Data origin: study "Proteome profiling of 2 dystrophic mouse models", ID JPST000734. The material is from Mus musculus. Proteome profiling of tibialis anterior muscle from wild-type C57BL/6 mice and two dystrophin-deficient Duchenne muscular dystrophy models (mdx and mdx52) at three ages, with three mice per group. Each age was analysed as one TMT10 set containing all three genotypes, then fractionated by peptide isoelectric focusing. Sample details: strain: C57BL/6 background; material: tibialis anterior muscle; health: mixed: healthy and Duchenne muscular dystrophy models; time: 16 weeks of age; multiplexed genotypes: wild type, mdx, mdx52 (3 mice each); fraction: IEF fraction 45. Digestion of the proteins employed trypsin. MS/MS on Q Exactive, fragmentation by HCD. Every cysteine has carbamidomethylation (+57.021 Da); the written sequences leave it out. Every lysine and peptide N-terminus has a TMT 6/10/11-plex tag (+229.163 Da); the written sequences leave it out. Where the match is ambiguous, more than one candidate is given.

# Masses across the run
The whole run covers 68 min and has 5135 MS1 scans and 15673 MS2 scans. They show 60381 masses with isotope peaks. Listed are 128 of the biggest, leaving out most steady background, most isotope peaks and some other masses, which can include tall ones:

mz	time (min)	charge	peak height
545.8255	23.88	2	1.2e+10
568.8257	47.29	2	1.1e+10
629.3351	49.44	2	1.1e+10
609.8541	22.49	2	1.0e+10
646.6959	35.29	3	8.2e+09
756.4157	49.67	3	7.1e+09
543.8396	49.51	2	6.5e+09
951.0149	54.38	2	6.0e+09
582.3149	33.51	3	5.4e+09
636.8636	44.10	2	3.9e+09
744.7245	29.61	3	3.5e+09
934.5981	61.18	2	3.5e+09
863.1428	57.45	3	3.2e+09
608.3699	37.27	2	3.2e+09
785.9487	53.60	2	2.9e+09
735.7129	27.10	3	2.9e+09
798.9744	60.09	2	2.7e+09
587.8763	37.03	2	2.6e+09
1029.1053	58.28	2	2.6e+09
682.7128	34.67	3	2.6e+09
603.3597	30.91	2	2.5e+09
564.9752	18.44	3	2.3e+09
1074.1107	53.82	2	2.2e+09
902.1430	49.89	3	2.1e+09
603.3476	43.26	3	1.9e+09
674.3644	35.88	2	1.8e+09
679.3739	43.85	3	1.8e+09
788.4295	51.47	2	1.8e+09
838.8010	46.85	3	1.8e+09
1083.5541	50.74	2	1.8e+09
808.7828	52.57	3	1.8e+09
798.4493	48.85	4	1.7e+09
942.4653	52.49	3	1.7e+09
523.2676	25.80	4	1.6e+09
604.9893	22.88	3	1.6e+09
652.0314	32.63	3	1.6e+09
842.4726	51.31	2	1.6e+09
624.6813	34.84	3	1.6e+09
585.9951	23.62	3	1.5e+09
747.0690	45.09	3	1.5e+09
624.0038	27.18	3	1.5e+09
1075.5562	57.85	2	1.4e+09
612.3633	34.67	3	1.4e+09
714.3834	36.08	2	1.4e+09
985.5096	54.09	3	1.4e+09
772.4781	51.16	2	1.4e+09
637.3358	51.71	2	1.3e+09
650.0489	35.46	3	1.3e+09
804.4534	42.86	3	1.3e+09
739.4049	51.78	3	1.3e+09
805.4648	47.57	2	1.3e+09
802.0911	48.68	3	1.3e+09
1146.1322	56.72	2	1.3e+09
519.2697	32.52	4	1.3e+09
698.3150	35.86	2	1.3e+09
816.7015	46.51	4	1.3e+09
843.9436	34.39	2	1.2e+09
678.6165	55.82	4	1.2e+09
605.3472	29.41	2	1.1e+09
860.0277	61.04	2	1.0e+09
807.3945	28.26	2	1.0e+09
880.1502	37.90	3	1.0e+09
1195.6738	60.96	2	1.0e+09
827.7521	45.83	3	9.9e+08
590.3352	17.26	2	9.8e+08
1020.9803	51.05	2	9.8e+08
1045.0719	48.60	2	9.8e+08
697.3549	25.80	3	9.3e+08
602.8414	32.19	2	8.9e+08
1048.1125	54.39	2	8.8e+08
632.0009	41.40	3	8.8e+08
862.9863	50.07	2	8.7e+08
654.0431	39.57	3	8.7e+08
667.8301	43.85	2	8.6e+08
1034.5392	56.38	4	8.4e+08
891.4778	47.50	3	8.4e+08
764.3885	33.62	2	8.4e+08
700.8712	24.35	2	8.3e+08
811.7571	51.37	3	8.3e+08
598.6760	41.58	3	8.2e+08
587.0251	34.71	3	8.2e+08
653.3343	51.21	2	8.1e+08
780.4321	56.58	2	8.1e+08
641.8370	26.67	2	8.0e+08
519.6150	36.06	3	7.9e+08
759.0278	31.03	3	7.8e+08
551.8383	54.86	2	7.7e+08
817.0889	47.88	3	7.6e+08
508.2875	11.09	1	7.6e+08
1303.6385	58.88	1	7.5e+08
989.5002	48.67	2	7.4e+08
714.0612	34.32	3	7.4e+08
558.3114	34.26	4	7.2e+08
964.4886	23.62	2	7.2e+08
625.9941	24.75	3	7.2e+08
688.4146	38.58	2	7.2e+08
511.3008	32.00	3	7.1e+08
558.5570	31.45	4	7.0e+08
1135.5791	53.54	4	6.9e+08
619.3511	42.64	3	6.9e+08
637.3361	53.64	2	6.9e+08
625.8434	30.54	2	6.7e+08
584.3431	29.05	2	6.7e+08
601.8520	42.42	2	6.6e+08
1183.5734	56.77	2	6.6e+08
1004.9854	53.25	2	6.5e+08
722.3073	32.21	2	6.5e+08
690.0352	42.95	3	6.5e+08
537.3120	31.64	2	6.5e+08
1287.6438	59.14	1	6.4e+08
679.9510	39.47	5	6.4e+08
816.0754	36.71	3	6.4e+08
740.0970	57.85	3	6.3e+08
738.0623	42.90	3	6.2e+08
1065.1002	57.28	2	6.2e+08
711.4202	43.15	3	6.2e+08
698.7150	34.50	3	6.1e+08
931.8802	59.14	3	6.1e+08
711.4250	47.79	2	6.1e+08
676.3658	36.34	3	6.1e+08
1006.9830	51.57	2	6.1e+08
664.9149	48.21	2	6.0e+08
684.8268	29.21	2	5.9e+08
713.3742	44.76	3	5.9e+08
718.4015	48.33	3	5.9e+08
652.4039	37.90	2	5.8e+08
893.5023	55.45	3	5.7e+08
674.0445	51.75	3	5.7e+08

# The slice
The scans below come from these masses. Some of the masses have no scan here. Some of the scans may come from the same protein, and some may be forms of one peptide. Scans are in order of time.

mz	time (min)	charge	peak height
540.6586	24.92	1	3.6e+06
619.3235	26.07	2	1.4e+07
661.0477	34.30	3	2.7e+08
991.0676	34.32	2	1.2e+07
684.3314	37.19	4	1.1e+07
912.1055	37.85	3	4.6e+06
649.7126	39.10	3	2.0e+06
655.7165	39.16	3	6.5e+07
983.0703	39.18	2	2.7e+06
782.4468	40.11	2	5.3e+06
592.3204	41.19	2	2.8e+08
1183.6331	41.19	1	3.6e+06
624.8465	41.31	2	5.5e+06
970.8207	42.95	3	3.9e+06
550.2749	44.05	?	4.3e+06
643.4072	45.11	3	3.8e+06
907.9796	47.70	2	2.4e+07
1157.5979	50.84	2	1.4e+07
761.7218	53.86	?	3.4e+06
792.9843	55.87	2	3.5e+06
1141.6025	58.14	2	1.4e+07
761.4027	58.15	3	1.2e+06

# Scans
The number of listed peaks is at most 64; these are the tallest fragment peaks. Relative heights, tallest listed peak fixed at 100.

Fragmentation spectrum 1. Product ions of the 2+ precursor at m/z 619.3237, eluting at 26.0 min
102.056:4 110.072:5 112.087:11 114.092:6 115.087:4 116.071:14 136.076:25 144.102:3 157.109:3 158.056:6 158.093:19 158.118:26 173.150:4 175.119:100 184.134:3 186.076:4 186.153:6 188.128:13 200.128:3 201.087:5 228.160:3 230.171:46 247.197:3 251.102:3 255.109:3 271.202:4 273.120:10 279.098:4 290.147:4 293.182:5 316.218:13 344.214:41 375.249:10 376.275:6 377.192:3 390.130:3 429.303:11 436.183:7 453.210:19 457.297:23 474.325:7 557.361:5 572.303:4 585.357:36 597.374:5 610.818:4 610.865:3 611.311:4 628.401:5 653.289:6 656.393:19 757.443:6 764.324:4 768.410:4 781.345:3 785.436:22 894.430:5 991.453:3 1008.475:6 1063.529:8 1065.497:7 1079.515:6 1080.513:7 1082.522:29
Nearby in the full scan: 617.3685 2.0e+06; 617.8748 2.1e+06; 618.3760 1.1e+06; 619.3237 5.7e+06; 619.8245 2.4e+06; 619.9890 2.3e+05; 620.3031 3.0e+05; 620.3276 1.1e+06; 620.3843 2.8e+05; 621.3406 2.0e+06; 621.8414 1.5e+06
Best match: NLQAEYDR, secure, 99%
Source protein: Dystrophin (Dmd, P11531)
Peak assignments: 102.056 (Imm-E); 112.087 (Imm-R-NH3); 136.076 (Imm-Y); 157.109 (y1-H2O); 158.093 (y1-NH3); 175.119 (y1); 201.087 (int(AE)); 230.171 (intact tag); 251.102 (int(YD-CO)); 273.120 (y2-NH3); 279.098 (int(YD)); 290.147 (y2); 316.218 (a1); 344.214 (b1); 429.303 (a2); 436.183 (y3-NH3); 453.210 (y3); 457.297 (b2); 557.361 (a3); 585.357 (b3); 628.401 (a4); 653.289 (y5); 656.393 (b4); 757.443 (a5); 764.324 (y6-NH3); 768.410 (b5-NH3); 781.345 (y6); 785.436 (b5); 894.430 (y7); 1063.529 (b7)

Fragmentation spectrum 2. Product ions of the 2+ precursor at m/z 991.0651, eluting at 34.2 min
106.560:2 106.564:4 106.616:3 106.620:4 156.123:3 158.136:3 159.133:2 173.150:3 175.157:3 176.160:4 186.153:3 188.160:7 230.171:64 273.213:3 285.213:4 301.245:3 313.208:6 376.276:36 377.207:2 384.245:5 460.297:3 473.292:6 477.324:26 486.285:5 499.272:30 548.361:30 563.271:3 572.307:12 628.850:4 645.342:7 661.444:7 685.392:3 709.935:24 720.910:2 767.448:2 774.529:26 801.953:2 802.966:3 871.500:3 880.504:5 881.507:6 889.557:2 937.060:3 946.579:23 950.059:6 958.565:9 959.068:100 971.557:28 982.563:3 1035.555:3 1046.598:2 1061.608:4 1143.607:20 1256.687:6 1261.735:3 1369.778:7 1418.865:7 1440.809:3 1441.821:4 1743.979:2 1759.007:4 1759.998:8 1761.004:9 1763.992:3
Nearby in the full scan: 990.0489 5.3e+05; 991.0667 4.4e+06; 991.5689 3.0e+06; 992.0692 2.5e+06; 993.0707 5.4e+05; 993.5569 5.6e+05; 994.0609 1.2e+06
Best match: M[Oxidation]ADKDGDLIATK, secure, 99%
Source protein: Calumenin (Calu, O35887)
Peak assignments: 230.171 (intact tag); 376.276 (y1); 377.207 (b1); 384.245 (b2-CH4SO); 460.297 (y2-NH3); 477.324 (y2); 499.272 (b3-CH4SO); 548.361 (y3); 563.271 (b3); 645.342 (int(DKDG)); 661.444 (y4); 709.935 (y9++); 767.448 (y10++); 774.529 (y5); 802.966 (y11++); 889.557 (y6); 946.579 (y7); 959.068 (prec-CH4SO++); 971.557 (b5-CH4SO); 982.563 (prec-NH3++); 1035.555 (b5); 1061.608 (y8); 1143.607 (b7-CH4SO); 1256.687 (b8-CH4SO); 1369.778 (b9-CH4SO); 1418.865 (y9); 1440.809 (b10-CH4SO); 1441.821 (b10-CH4SO iso1)

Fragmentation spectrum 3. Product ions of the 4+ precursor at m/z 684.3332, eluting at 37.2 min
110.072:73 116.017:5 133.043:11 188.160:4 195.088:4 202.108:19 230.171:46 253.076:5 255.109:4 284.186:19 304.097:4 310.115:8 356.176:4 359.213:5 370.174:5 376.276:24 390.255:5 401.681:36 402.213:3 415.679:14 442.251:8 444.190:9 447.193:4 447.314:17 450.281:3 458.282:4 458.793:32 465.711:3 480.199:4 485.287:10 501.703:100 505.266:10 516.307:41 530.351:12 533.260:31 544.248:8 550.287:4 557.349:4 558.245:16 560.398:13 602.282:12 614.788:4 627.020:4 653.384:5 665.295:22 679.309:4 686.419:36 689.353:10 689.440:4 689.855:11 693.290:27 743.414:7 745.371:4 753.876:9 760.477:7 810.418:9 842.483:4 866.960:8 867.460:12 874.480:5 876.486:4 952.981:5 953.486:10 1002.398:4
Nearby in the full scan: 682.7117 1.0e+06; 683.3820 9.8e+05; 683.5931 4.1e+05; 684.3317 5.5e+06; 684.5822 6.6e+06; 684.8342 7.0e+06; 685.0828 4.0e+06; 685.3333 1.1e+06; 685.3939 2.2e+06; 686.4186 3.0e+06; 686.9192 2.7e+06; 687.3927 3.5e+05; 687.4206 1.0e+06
Best match: not identified

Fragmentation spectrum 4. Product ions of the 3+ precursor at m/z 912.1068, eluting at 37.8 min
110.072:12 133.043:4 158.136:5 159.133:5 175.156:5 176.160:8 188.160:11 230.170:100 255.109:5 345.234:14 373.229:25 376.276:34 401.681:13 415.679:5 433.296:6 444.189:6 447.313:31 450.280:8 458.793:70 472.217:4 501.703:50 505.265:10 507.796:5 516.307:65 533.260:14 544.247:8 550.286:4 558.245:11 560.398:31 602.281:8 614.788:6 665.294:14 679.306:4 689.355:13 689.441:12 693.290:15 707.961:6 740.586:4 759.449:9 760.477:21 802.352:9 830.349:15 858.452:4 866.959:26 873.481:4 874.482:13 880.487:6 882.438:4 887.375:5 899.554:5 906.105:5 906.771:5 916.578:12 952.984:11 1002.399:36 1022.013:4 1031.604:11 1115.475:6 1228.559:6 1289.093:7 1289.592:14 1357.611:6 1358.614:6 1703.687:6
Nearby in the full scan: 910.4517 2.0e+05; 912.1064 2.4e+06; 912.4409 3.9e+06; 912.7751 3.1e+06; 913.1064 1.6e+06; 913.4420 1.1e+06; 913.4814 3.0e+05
Best match: unknown

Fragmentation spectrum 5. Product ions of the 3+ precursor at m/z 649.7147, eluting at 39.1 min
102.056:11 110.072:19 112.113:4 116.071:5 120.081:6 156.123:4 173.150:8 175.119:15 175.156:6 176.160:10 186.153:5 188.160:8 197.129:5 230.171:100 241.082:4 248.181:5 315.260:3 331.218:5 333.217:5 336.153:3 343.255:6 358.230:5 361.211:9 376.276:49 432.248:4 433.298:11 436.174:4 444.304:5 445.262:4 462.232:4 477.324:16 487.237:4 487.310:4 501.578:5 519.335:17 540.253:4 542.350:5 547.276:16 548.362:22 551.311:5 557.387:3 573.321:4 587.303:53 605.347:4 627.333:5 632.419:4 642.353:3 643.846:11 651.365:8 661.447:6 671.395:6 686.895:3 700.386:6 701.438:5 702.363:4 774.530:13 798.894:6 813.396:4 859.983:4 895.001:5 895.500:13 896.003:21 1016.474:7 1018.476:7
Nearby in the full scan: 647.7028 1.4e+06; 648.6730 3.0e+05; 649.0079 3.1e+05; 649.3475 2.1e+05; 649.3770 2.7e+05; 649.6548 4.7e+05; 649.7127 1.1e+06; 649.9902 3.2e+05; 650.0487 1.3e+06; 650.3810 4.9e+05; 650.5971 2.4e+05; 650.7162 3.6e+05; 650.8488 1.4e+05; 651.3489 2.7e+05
Best match: MADKD[Dehydrated]GDLIATK, uncertain, 45%; MADKDGD[Dehydrated]LIATK, uncertain, 45%
Source protein: Calumenin (Calu, O35887)
Peak assignments for the leading candidate: 230.171 (intact tag); 333.217 (a1); 361.211 (b1); 376.276 (y1); 432.248 (b2); 477.324 (y2); 547.276 (b3); 548.362 (y3); 587.303 (b7++); 627.333 (int(DKD[Dehydrated]G)); 643.846 (b8++); 661.447 (y4); 700.386 (b9++); 774.530 (y5)

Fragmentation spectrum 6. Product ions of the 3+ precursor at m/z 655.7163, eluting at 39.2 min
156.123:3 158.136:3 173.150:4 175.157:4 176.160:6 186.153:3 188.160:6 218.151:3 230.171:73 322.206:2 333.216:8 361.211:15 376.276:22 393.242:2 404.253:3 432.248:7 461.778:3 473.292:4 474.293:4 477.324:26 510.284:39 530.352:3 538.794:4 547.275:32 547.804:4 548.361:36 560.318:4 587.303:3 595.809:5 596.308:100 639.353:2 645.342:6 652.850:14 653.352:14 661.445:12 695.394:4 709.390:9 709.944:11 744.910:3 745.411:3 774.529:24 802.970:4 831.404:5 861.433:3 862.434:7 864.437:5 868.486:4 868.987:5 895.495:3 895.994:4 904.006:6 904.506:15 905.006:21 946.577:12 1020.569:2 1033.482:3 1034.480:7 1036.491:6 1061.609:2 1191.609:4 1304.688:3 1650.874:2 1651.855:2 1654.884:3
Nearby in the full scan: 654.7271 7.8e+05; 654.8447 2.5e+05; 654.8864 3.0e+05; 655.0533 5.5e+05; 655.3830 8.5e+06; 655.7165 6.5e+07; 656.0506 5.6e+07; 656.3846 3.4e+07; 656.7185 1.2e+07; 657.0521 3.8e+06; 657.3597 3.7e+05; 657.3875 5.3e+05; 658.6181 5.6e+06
Against scan 2, the neutral mass is about 15.99 Da lighter. Recurring here: that scan's y1, y2, y3, y4, y5, y7, y8 and y11++. Moved by the same mass: scan 2's b1 to 361.211, b3 to 547.275.
Best match: MADKDGDLIATK, secure, 99%
Source protein: Calumenin (Calu, O35887)
Peak assignments: 230.171 (intact tag); 333.216 (a1); 361.211 (b1); 376.276 (y1); 404.253 (a2); 432.248 (b2); 473.292 (int(DK)); 477.324 (y2); 510.284 (b5++); 530.352 (y3-H2O); 538.794 (b6++); 547.275 (b3); 548.361 (y3); 587.303 (b7-H2O++); 596.308 (b7++); 645.342 (int(DKDG)); 652.850 (b8++); 653.352 (b8++ iso1); 661.445 (y4); 709.390 (b9++); 744.910 (b10++); 745.411 (b10++ iso1); 774.529 (y5); 802.970 (y11++); 946.577 (y7); 1061.609 (y8); 1191.609 (b7); 1304.688 (b8)

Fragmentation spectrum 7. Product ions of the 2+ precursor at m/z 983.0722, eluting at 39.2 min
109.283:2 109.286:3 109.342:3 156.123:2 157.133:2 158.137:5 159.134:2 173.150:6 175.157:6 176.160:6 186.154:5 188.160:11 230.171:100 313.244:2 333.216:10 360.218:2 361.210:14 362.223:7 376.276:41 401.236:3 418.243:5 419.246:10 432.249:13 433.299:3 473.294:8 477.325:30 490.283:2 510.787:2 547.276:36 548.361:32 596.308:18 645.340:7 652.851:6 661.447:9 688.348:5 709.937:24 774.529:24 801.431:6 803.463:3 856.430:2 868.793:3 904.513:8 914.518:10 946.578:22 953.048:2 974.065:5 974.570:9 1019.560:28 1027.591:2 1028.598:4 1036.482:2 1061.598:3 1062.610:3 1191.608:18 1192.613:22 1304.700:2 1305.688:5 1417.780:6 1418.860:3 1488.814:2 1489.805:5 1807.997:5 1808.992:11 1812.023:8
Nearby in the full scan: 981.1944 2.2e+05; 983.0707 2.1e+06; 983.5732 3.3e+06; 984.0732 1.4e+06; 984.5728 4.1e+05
Same neutral mass as scan 6, at another charge and at about the same time. Shared peaks include scan 6's b8++, y1, y2, y3, y4, y5, y7 and y8.
Best match: MADKDGDLIATK, secure, 99%
Source protein: Calumenin (Calu, O35887)
Peak assignments: 230.171 (intact tag); 333.216 (a1); 361.210 (b1); 376.276 (y1); 432.249 (b2); 473.294 (int(DK)); 477.325 (y2); 547.276 (b3); 548.361 (y3); 596.308 (b7++); 645.340 (int(DKDG)); 652.851 (b8++); 661.447 (y4); 709.937 (y9++); 774.529 (y5); 946.578 (y7); 974.065 (prec-H2O++); 974.570 (prec-H2O++ iso1); 1019.560 (b5); 1061.598 (y8); 1062.610 (y8 iso1); 1191.608 (b7); 1192.613 (b7 iso1); 1304.700 (b8); 1417.780 (b9); 1418.860 (y9); 1488.814 (b10)

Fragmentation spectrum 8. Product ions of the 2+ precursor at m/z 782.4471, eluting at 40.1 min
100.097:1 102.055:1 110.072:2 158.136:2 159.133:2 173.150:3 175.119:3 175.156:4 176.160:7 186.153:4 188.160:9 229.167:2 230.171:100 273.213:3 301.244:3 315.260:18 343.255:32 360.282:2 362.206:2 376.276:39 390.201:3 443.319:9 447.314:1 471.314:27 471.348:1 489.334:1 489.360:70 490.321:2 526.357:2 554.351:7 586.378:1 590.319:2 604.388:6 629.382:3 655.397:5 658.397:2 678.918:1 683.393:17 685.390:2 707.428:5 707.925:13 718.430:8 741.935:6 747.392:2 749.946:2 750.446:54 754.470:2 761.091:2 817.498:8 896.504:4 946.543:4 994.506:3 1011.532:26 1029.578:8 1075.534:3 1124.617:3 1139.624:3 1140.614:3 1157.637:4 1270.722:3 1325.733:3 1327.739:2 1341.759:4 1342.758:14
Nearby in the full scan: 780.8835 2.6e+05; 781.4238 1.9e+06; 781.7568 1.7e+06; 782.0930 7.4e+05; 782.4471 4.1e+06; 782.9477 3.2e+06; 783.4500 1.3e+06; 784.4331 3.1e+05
Best match: LQM[Oxidation]EVNDIK, secure, 99%
Source protein: SH3 domain-containing kinase-binding protein 1 (Sh3kbp1, Q8R550)
Peak assignments: 102.055 (Imm-E); 230.171 (intact tag); 315.260 (a1); 343.255 (b1); 376.276 (y1); 443.319 (a2); 471.314 (b2); 471.348 (y2-H2O); 489.360 (y2); 554.351 (b3-CH4SO); 586.378 (y3-H2O); 604.388 (y3); 683.393 (b4-CH4SO); 718.430 (y4); 747.392 (b4); 750.446 (prec-CH4SO++); 817.498 (y5); 896.504 (b6-CH4SO); 946.543 (y6); 1011.532 (b7-CH4SO); 1029.578 (y7-CH4SO); 1075.534 (b7); 1124.617 (b8-CH4SO); 1157.637 (y8-CH4SO)

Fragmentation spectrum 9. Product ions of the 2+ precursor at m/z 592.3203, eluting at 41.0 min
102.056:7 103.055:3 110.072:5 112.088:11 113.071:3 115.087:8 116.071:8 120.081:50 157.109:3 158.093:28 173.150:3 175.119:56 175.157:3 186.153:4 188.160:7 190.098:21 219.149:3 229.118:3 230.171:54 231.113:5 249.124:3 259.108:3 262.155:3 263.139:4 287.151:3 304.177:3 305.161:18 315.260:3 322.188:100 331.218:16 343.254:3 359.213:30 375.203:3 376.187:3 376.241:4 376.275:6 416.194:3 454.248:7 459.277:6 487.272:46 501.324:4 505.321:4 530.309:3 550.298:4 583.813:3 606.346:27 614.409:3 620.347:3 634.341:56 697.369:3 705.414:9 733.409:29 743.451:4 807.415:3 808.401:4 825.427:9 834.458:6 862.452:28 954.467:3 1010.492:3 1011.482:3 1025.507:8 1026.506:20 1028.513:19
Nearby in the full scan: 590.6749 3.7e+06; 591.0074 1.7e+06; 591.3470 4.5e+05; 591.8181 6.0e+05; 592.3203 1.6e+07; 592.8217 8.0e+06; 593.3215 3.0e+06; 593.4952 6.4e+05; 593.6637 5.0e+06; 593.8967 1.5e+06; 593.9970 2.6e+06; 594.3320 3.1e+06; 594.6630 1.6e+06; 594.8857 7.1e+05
Best match: EQFVEFR, secure, 99%
Source protein: Calumenin (Calu, O35887)
Peak assignments: 102.056 (Imm-E); 112.088 (Imm-R-NH3); 120.081 (Imm-F); 157.109 (y1-H2O); 158.093 (y1-NH3); 175.119 (y1); 229.118 (int(VE)); 230.171 (intact tag); 304.177 (y2-H2O); 305.161 (y2-NH3); 322.188 (y2); 331.218 (a1); 359.213 (b1); 375.203 (int(QFV)); 376.187 (int(FVE)); 459.277 (a2); 487.272 (b2); 550.298 (y4); 583.813 (prec-NH3++); 606.346 (a3); 634.341 (b3); 697.369 (y5); 705.414 (a4); 733.409 (b4); 807.415 (y6-H2O); 808.401 (y6-NH3); 825.427 (y6); 834.458 (a5); 862.452 (b5)

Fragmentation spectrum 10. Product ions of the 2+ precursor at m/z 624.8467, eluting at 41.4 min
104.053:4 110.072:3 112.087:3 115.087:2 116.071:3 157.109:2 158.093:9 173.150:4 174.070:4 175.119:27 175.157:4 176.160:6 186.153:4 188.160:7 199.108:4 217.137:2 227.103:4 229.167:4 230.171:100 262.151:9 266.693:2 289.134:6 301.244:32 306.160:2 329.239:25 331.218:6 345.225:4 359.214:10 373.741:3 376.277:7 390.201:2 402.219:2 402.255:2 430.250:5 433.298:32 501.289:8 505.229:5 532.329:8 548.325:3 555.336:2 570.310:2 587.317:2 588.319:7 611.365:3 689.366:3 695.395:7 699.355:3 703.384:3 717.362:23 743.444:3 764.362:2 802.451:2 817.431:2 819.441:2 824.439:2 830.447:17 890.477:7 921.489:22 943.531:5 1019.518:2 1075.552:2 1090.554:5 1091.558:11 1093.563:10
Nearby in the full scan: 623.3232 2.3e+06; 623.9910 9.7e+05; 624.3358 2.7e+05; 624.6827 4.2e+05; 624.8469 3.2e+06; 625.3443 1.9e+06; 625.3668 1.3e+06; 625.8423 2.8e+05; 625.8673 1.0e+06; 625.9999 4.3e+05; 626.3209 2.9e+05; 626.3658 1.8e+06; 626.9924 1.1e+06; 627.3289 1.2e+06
Best match: EAASELLMR, secure, 99%
Source protein: Spectrin beta chain, non-erythrocytic 1 (Sptbn1, Q62261)
Peak assignments: 104.053 (Imm-M); 112.087 (Imm-R-NH3); 157.109 (y1-H2O); 158.093 (y1-NH3); 175.119 (y1); 230.171 (intact tag); 289.134 (y2-NH3); 306.160 (y2); 331.218 (a1); 359.214 (b1); 402.219 (y3-NH3); 402.255 (a2); 430.250 (b2); 501.289 (b3); 532.329 (y4); 570.310 (b4-H2O); 588.319 (b4); 689.366 (a5); 699.355 (b5-H2O); 717.362 (b5); 802.451 (a6); 819.441 (y7); 830.447 (b6); 890.477 (y8); 943.531 (b7)

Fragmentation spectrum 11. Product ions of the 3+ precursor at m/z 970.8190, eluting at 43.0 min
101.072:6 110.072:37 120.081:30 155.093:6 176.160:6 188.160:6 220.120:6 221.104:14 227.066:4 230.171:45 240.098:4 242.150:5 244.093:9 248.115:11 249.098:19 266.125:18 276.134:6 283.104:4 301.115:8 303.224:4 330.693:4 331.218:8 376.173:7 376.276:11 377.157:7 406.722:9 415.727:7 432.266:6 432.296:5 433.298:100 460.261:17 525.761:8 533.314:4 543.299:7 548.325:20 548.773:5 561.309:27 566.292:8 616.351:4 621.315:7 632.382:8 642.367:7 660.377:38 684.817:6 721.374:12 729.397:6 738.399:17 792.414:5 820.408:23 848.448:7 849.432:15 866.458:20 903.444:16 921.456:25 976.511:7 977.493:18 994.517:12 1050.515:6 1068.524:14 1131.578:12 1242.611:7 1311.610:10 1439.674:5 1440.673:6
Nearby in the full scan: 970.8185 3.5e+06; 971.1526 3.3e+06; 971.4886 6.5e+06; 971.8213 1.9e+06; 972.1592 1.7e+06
Best match: TETVCTFQDGALVQHQQW[Trp->Kynurenin]DGK, probable, 90%
Source protein: Fatty acid-binding protein 5 (Fabp5, Q05816)
Peak assignments: 101.072 (Imm-Q); 110.072 (Imm-H); 120.081 (Imm-F); 230.171 (intact tag); 242.150 (int(GAL)); 244.093 (int(QD)); 266.125 (int(QH)); 276.134 (int(FQ)); 301.115 (int(QDG)); 303.224 (a1); 331.218 (b1); 376.276 (y1); 432.266 (a2); 433.298 (y2); 460.261 (b2); 533.314 (a3); 543.299 (b3-H2O); 548.325 (y3); 561.309 (b3); 566.292 (y7++); 621.315 (y8-H2O++); 632.382 (a4); 642.367 (b4-H2O); 660.377 (b4); 721.374 (y4-NH3); 738.399 (y4); 792.414 (a5); 820.408 (b5); 848.448 (y5-H2O); 849.432 (y5-NH3); 866.458 (y5); 903.444 (b6-H2O); 921.456 (b6); 976.511 (y6-H2O); 977.493 (y6-NH3); 994.517 (y6); 1050.515 (b7-H2O); 1068.524 (b7); 1131.578 (y7); 1242.611 (y8-NH3); 1311.610 (b9); 1439.674 (b11); 1440.673 (b11 iso1)

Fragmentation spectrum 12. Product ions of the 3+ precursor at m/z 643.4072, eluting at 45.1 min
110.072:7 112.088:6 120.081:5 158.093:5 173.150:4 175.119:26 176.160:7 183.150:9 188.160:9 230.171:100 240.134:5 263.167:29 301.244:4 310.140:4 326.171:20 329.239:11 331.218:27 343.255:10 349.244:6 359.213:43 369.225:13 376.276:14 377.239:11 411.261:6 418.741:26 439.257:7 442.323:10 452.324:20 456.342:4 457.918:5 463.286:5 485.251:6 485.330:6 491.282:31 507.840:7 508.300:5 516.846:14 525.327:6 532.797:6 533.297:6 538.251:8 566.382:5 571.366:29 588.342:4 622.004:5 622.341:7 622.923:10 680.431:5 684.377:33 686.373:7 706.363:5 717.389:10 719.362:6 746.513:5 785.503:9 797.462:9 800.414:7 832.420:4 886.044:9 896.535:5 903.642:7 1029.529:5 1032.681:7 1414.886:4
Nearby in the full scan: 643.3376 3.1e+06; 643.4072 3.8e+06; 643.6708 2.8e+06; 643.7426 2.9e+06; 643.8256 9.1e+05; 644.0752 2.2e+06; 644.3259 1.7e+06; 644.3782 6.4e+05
Best match: EPIDIVEGIKK, secure, 99%
Source protein: Succinate--CoA ligase [ADP-forming] subunit beta, mitochondrial (Sucla2, Q9Z2I9)
Peak assignments: 230.171 (intact tag); 326.171 (int(PID)); 331.218 (a1); 359.213 (b1); 376.276 (y1); 439.257 (int(PIDI)); 452.324 (y4++); 507.840 (y5-H2O++); 516.846 (y5++); 566.382 (y6++); 622.923 (y7++); 680.431 (y8++); 684.377 (b4); 785.503 (y10++); 797.462 (b5); 896.535 (b6); 903.642 (y4); 1032.681 (y5)

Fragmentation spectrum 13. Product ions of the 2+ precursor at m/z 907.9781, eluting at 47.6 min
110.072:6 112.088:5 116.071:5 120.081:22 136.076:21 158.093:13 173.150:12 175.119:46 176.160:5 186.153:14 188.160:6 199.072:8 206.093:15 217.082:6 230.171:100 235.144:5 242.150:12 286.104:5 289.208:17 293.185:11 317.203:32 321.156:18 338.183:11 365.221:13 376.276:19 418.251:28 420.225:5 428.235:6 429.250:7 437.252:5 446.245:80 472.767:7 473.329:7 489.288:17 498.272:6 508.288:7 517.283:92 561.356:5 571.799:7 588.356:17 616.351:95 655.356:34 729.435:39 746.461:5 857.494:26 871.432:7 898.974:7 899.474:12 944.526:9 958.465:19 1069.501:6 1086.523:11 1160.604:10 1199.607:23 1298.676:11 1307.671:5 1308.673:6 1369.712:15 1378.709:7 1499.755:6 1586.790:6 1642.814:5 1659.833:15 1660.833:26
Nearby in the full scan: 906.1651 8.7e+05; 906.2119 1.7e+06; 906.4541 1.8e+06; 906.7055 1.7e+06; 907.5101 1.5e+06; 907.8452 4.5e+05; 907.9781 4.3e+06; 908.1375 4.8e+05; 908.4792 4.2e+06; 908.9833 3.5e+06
Best match: SEAVLQSSEFAVYR, secure, 99%
Source protein: Dystrophin (Dmd, P11531)
Peak assignments: 112.088 (Imm-R-NH3); 120.081 (Imm-F); 136.076 (Imm-Y); 158.093 (y1-NH3); 175.119 (y1); 199.072 (int(SE-H2O)); 217.082 (int(SE)); 230.171 (intact tag); 242.150 (int(LQ)); 289.208 (a1); 317.203 (b1); 321.156 (y2-NH3); 338.183 (y2); 418.251 (a2); 420.225 (y3-NH3); 428.235 (b2-H2O); 437.252 (y3); 446.245 (b2); 489.288 (a3); 508.288 (y4); 517.283 (b3); 588.356 (a4); 616.351 (b4); 655.356 (y5); 729.435 (b5); 857.494 (b6); 871.432 (y7); 898.974 (prec-H2O++); 899.474 (prec-NH3++); 944.526 (b7); 958.465 (y8); 1069.501 (y9-NH3); 1086.523 (y9); 1160.604 (b9); 1199.607 (y10); 1298.676 (y11); 1307.671 (b10); 1308.673 (b10 iso1); 1369.712 (y12); 1378.709 (b11)

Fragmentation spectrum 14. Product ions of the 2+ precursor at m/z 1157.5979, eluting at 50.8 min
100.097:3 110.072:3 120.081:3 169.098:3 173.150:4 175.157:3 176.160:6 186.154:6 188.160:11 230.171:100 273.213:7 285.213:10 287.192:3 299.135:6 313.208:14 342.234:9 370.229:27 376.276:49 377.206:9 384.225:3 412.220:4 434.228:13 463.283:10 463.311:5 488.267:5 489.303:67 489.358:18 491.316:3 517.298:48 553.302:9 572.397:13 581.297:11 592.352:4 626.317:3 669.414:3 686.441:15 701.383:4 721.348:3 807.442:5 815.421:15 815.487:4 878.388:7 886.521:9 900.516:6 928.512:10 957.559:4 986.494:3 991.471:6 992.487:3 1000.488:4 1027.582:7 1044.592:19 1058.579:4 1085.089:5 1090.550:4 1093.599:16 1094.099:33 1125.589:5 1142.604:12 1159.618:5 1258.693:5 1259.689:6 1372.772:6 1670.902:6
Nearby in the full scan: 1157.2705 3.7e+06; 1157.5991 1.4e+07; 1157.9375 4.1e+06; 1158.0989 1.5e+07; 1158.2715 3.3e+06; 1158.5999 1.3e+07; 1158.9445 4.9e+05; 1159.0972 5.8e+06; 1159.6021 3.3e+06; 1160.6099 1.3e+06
Best match: M[Oxidation]GFPSNIVDSAAENM[Oxidation]IK, probable, 90%
Source protein: Succinate--CoA ligase [ADP-forming] subunit beta, mitochondrial (Sucla2, Q9Z2I9)
Peak assignments: 120.081 (Imm-F); 230.171 (intact tag); 370.229 (b2-CH4SO); 376.276 (y1); 377.206 (b1); 434.228 (b2); 489.358 (y2); 517.298 (b3-CH4SO); 553.302 (a3); 572.397 (y3-CH4SO); 581.297 (b3); 686.441 (y4-CH4SO); 701.383 (b5-CH4SO); 815.421 (b6-CH4SO); 815.487 (y5-CH4SO); 886.521 (y6-CH4SO); 928.512 (b7-CH4SO); 957.559 (y7-CH4SO); 1027.582 (b8-CH4SO); 1044.592 (y8-CH4SO); 1142.604 (b9-CH4SO); 1159.618 (y9-CH4SO); 1258.693 (y10-CH4SO); 1259.689 (y10-CH4SO iso1)

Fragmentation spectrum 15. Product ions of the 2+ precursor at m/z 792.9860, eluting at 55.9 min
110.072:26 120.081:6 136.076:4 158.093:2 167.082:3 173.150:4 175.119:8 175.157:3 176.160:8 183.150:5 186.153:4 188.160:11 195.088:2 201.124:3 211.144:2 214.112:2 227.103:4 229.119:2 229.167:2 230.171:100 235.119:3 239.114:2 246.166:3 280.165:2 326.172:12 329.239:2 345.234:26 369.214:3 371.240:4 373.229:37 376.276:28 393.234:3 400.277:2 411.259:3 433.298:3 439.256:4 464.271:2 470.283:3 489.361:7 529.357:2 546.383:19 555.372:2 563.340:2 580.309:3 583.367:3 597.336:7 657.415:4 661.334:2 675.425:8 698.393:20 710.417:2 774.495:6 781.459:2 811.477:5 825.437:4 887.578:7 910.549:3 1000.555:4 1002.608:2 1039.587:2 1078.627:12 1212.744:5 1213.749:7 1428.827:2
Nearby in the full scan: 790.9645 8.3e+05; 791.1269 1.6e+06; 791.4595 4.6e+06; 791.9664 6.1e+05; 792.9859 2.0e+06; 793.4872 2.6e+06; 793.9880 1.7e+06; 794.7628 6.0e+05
Best match: E[Methyl]PIDIVEGIK, probable, 90%
Source protein: Succinate--CoA ligase [ADP-forming] subunit beta, mitochondrial (Sucla2, Q9Z2I9)
Peak assignments: 230.171 (intact tag); 326.172 (int(PID)); 345.234 (a1); 373.229 (b1); 376.276 (y1); 439.256 (int(PIDI)); 470.283 (b2); 489.361 (y2); 529.357 (y3-NH3); 546.383 (y3); 555.372 (a3); 583.367 (b3); 657.415 (y4-H2O); 675.425 (y4); 698.393 (b4); 774.495 (y5); 811.477 (b5); 887.578 (y6); 910.549 (b6); 1002.608 (y7); 1039.587 (b7); 1212.744 (y9); 1213.749 (y9 iso1)

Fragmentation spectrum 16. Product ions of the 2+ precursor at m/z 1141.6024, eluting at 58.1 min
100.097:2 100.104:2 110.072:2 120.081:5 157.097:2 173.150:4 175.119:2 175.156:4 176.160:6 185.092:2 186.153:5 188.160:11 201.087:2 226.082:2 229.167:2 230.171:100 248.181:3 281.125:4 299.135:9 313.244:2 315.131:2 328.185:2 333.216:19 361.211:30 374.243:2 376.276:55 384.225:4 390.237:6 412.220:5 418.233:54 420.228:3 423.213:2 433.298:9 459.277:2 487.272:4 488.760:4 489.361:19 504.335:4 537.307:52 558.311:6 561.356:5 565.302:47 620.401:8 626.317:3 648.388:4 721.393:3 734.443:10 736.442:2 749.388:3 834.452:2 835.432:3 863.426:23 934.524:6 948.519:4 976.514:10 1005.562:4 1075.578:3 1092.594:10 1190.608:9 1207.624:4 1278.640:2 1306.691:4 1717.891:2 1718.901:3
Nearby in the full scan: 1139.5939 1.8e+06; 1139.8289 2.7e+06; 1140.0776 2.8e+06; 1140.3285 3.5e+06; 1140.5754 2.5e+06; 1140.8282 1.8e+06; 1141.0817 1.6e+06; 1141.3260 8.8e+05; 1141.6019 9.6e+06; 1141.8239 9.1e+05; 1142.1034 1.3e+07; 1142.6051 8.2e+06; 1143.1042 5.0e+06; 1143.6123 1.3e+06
Best match: MGFPSNIVDSAAENMIK, secure, 99%
Source protein: Succinate--CoA ligase [ADP-forming] subunit beta, mitochondrial (Sucla2, Q9Z2I9)
Peak assignments: 120.081 (Imm-F); 157.097 (int(PS-CO)); 185.092 (int(PS)); 201.087 (int(AE)); 230.171 (intact tag); 281.125 (int(PSN-H2O)); 299.135 (int(PSN)); 315.131 (int(AEN)); 328.185 (int(IVD)); 333.216 (a1); 361.211 (b1); 376.276 (y1); 390.237 (a2); 412.220 (int(PSNI)); 418.233 (b2); 489.361 (y2); 537.307 (a3); 565.302 (b3); 620.401 (y3); 626.317 (int(PSNIVD)); 721.393 (a5); 734.443 (y4); 749.388 (b5); 835.432 (a6); 863.426 (b6); 934.524 (y6); 948.519 (a7); 976.514 (b7); 1005.562 (y7); 1075.578 (b8); 1092.594 (y8); 1190.608 (b9); 1207.624 (y9); 1306.691 (y10); 1717.891 (y14); 1718.901 (y14 iso1)

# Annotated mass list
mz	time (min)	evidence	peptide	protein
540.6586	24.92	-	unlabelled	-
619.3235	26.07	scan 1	NLQAEYDR	Dmd
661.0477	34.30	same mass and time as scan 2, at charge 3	M[Oxidation]ADKDGDLIATK	Calu
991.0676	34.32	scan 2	M[Oxidation]ADKDGDLIATK	Calu
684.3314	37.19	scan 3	unlabelled	-
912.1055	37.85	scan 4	unlabelled	-
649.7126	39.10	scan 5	MADKD[Dehydrated]GDLIATK (site uncertain)	Calu
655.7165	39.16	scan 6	MADKDGDLIATK	Calu
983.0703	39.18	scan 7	MADKDGDLIATK	Calu
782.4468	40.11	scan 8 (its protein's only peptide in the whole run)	LQM[Oxidation]EVNDIK	Sh3kbp1 (rests on one peptide)
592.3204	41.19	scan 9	EQFVEFR	Calu
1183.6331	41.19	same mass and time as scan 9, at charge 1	EQFVEFR	Calu
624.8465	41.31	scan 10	EAASELLMR	Sptbn1
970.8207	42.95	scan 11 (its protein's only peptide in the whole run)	TETVCTFQDGALVQHQQW[Trp->Kynurenin]DGK	Fabp5 (rests on one peptide)
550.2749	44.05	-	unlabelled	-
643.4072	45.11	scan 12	EPIDIVEGIKK	Sucla2
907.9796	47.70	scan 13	SEAVLQSSEFAVYR	Dmd
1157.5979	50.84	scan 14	M[Oxidation]GFPSNIVDSAAENM[Oxidation]IK	Sucla2
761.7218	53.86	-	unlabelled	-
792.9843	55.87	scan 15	E[Methyl]PIDIVEGIK	Sucla2
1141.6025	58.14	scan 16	MGFPSNIVDSAAENMIK	Sucla2
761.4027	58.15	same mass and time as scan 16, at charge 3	MGFPSNIVDSAAENMIK	Sucla2

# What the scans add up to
- Scans 1 and 13: 2 peptides of Dystrophin (Dmd, P11531). These scans cover residues 740-753 and 3512-3519 of its 3678 residues.
- Scans 2, 5, 6, 7 and 9: 2 peptides of Calumenin (Calu, O35887). These scans cover residues 162-173 and 235-241 of its 315 residues.
- Scans 12, 14, 15 and 16: 3 peptides of Succinate--CoA ligase [ADP-forming] subunit beta, mitochondrial (Sucla2, Q9Z2I9). These scans cover residues 206-216 and 226-242 of its 463 residues.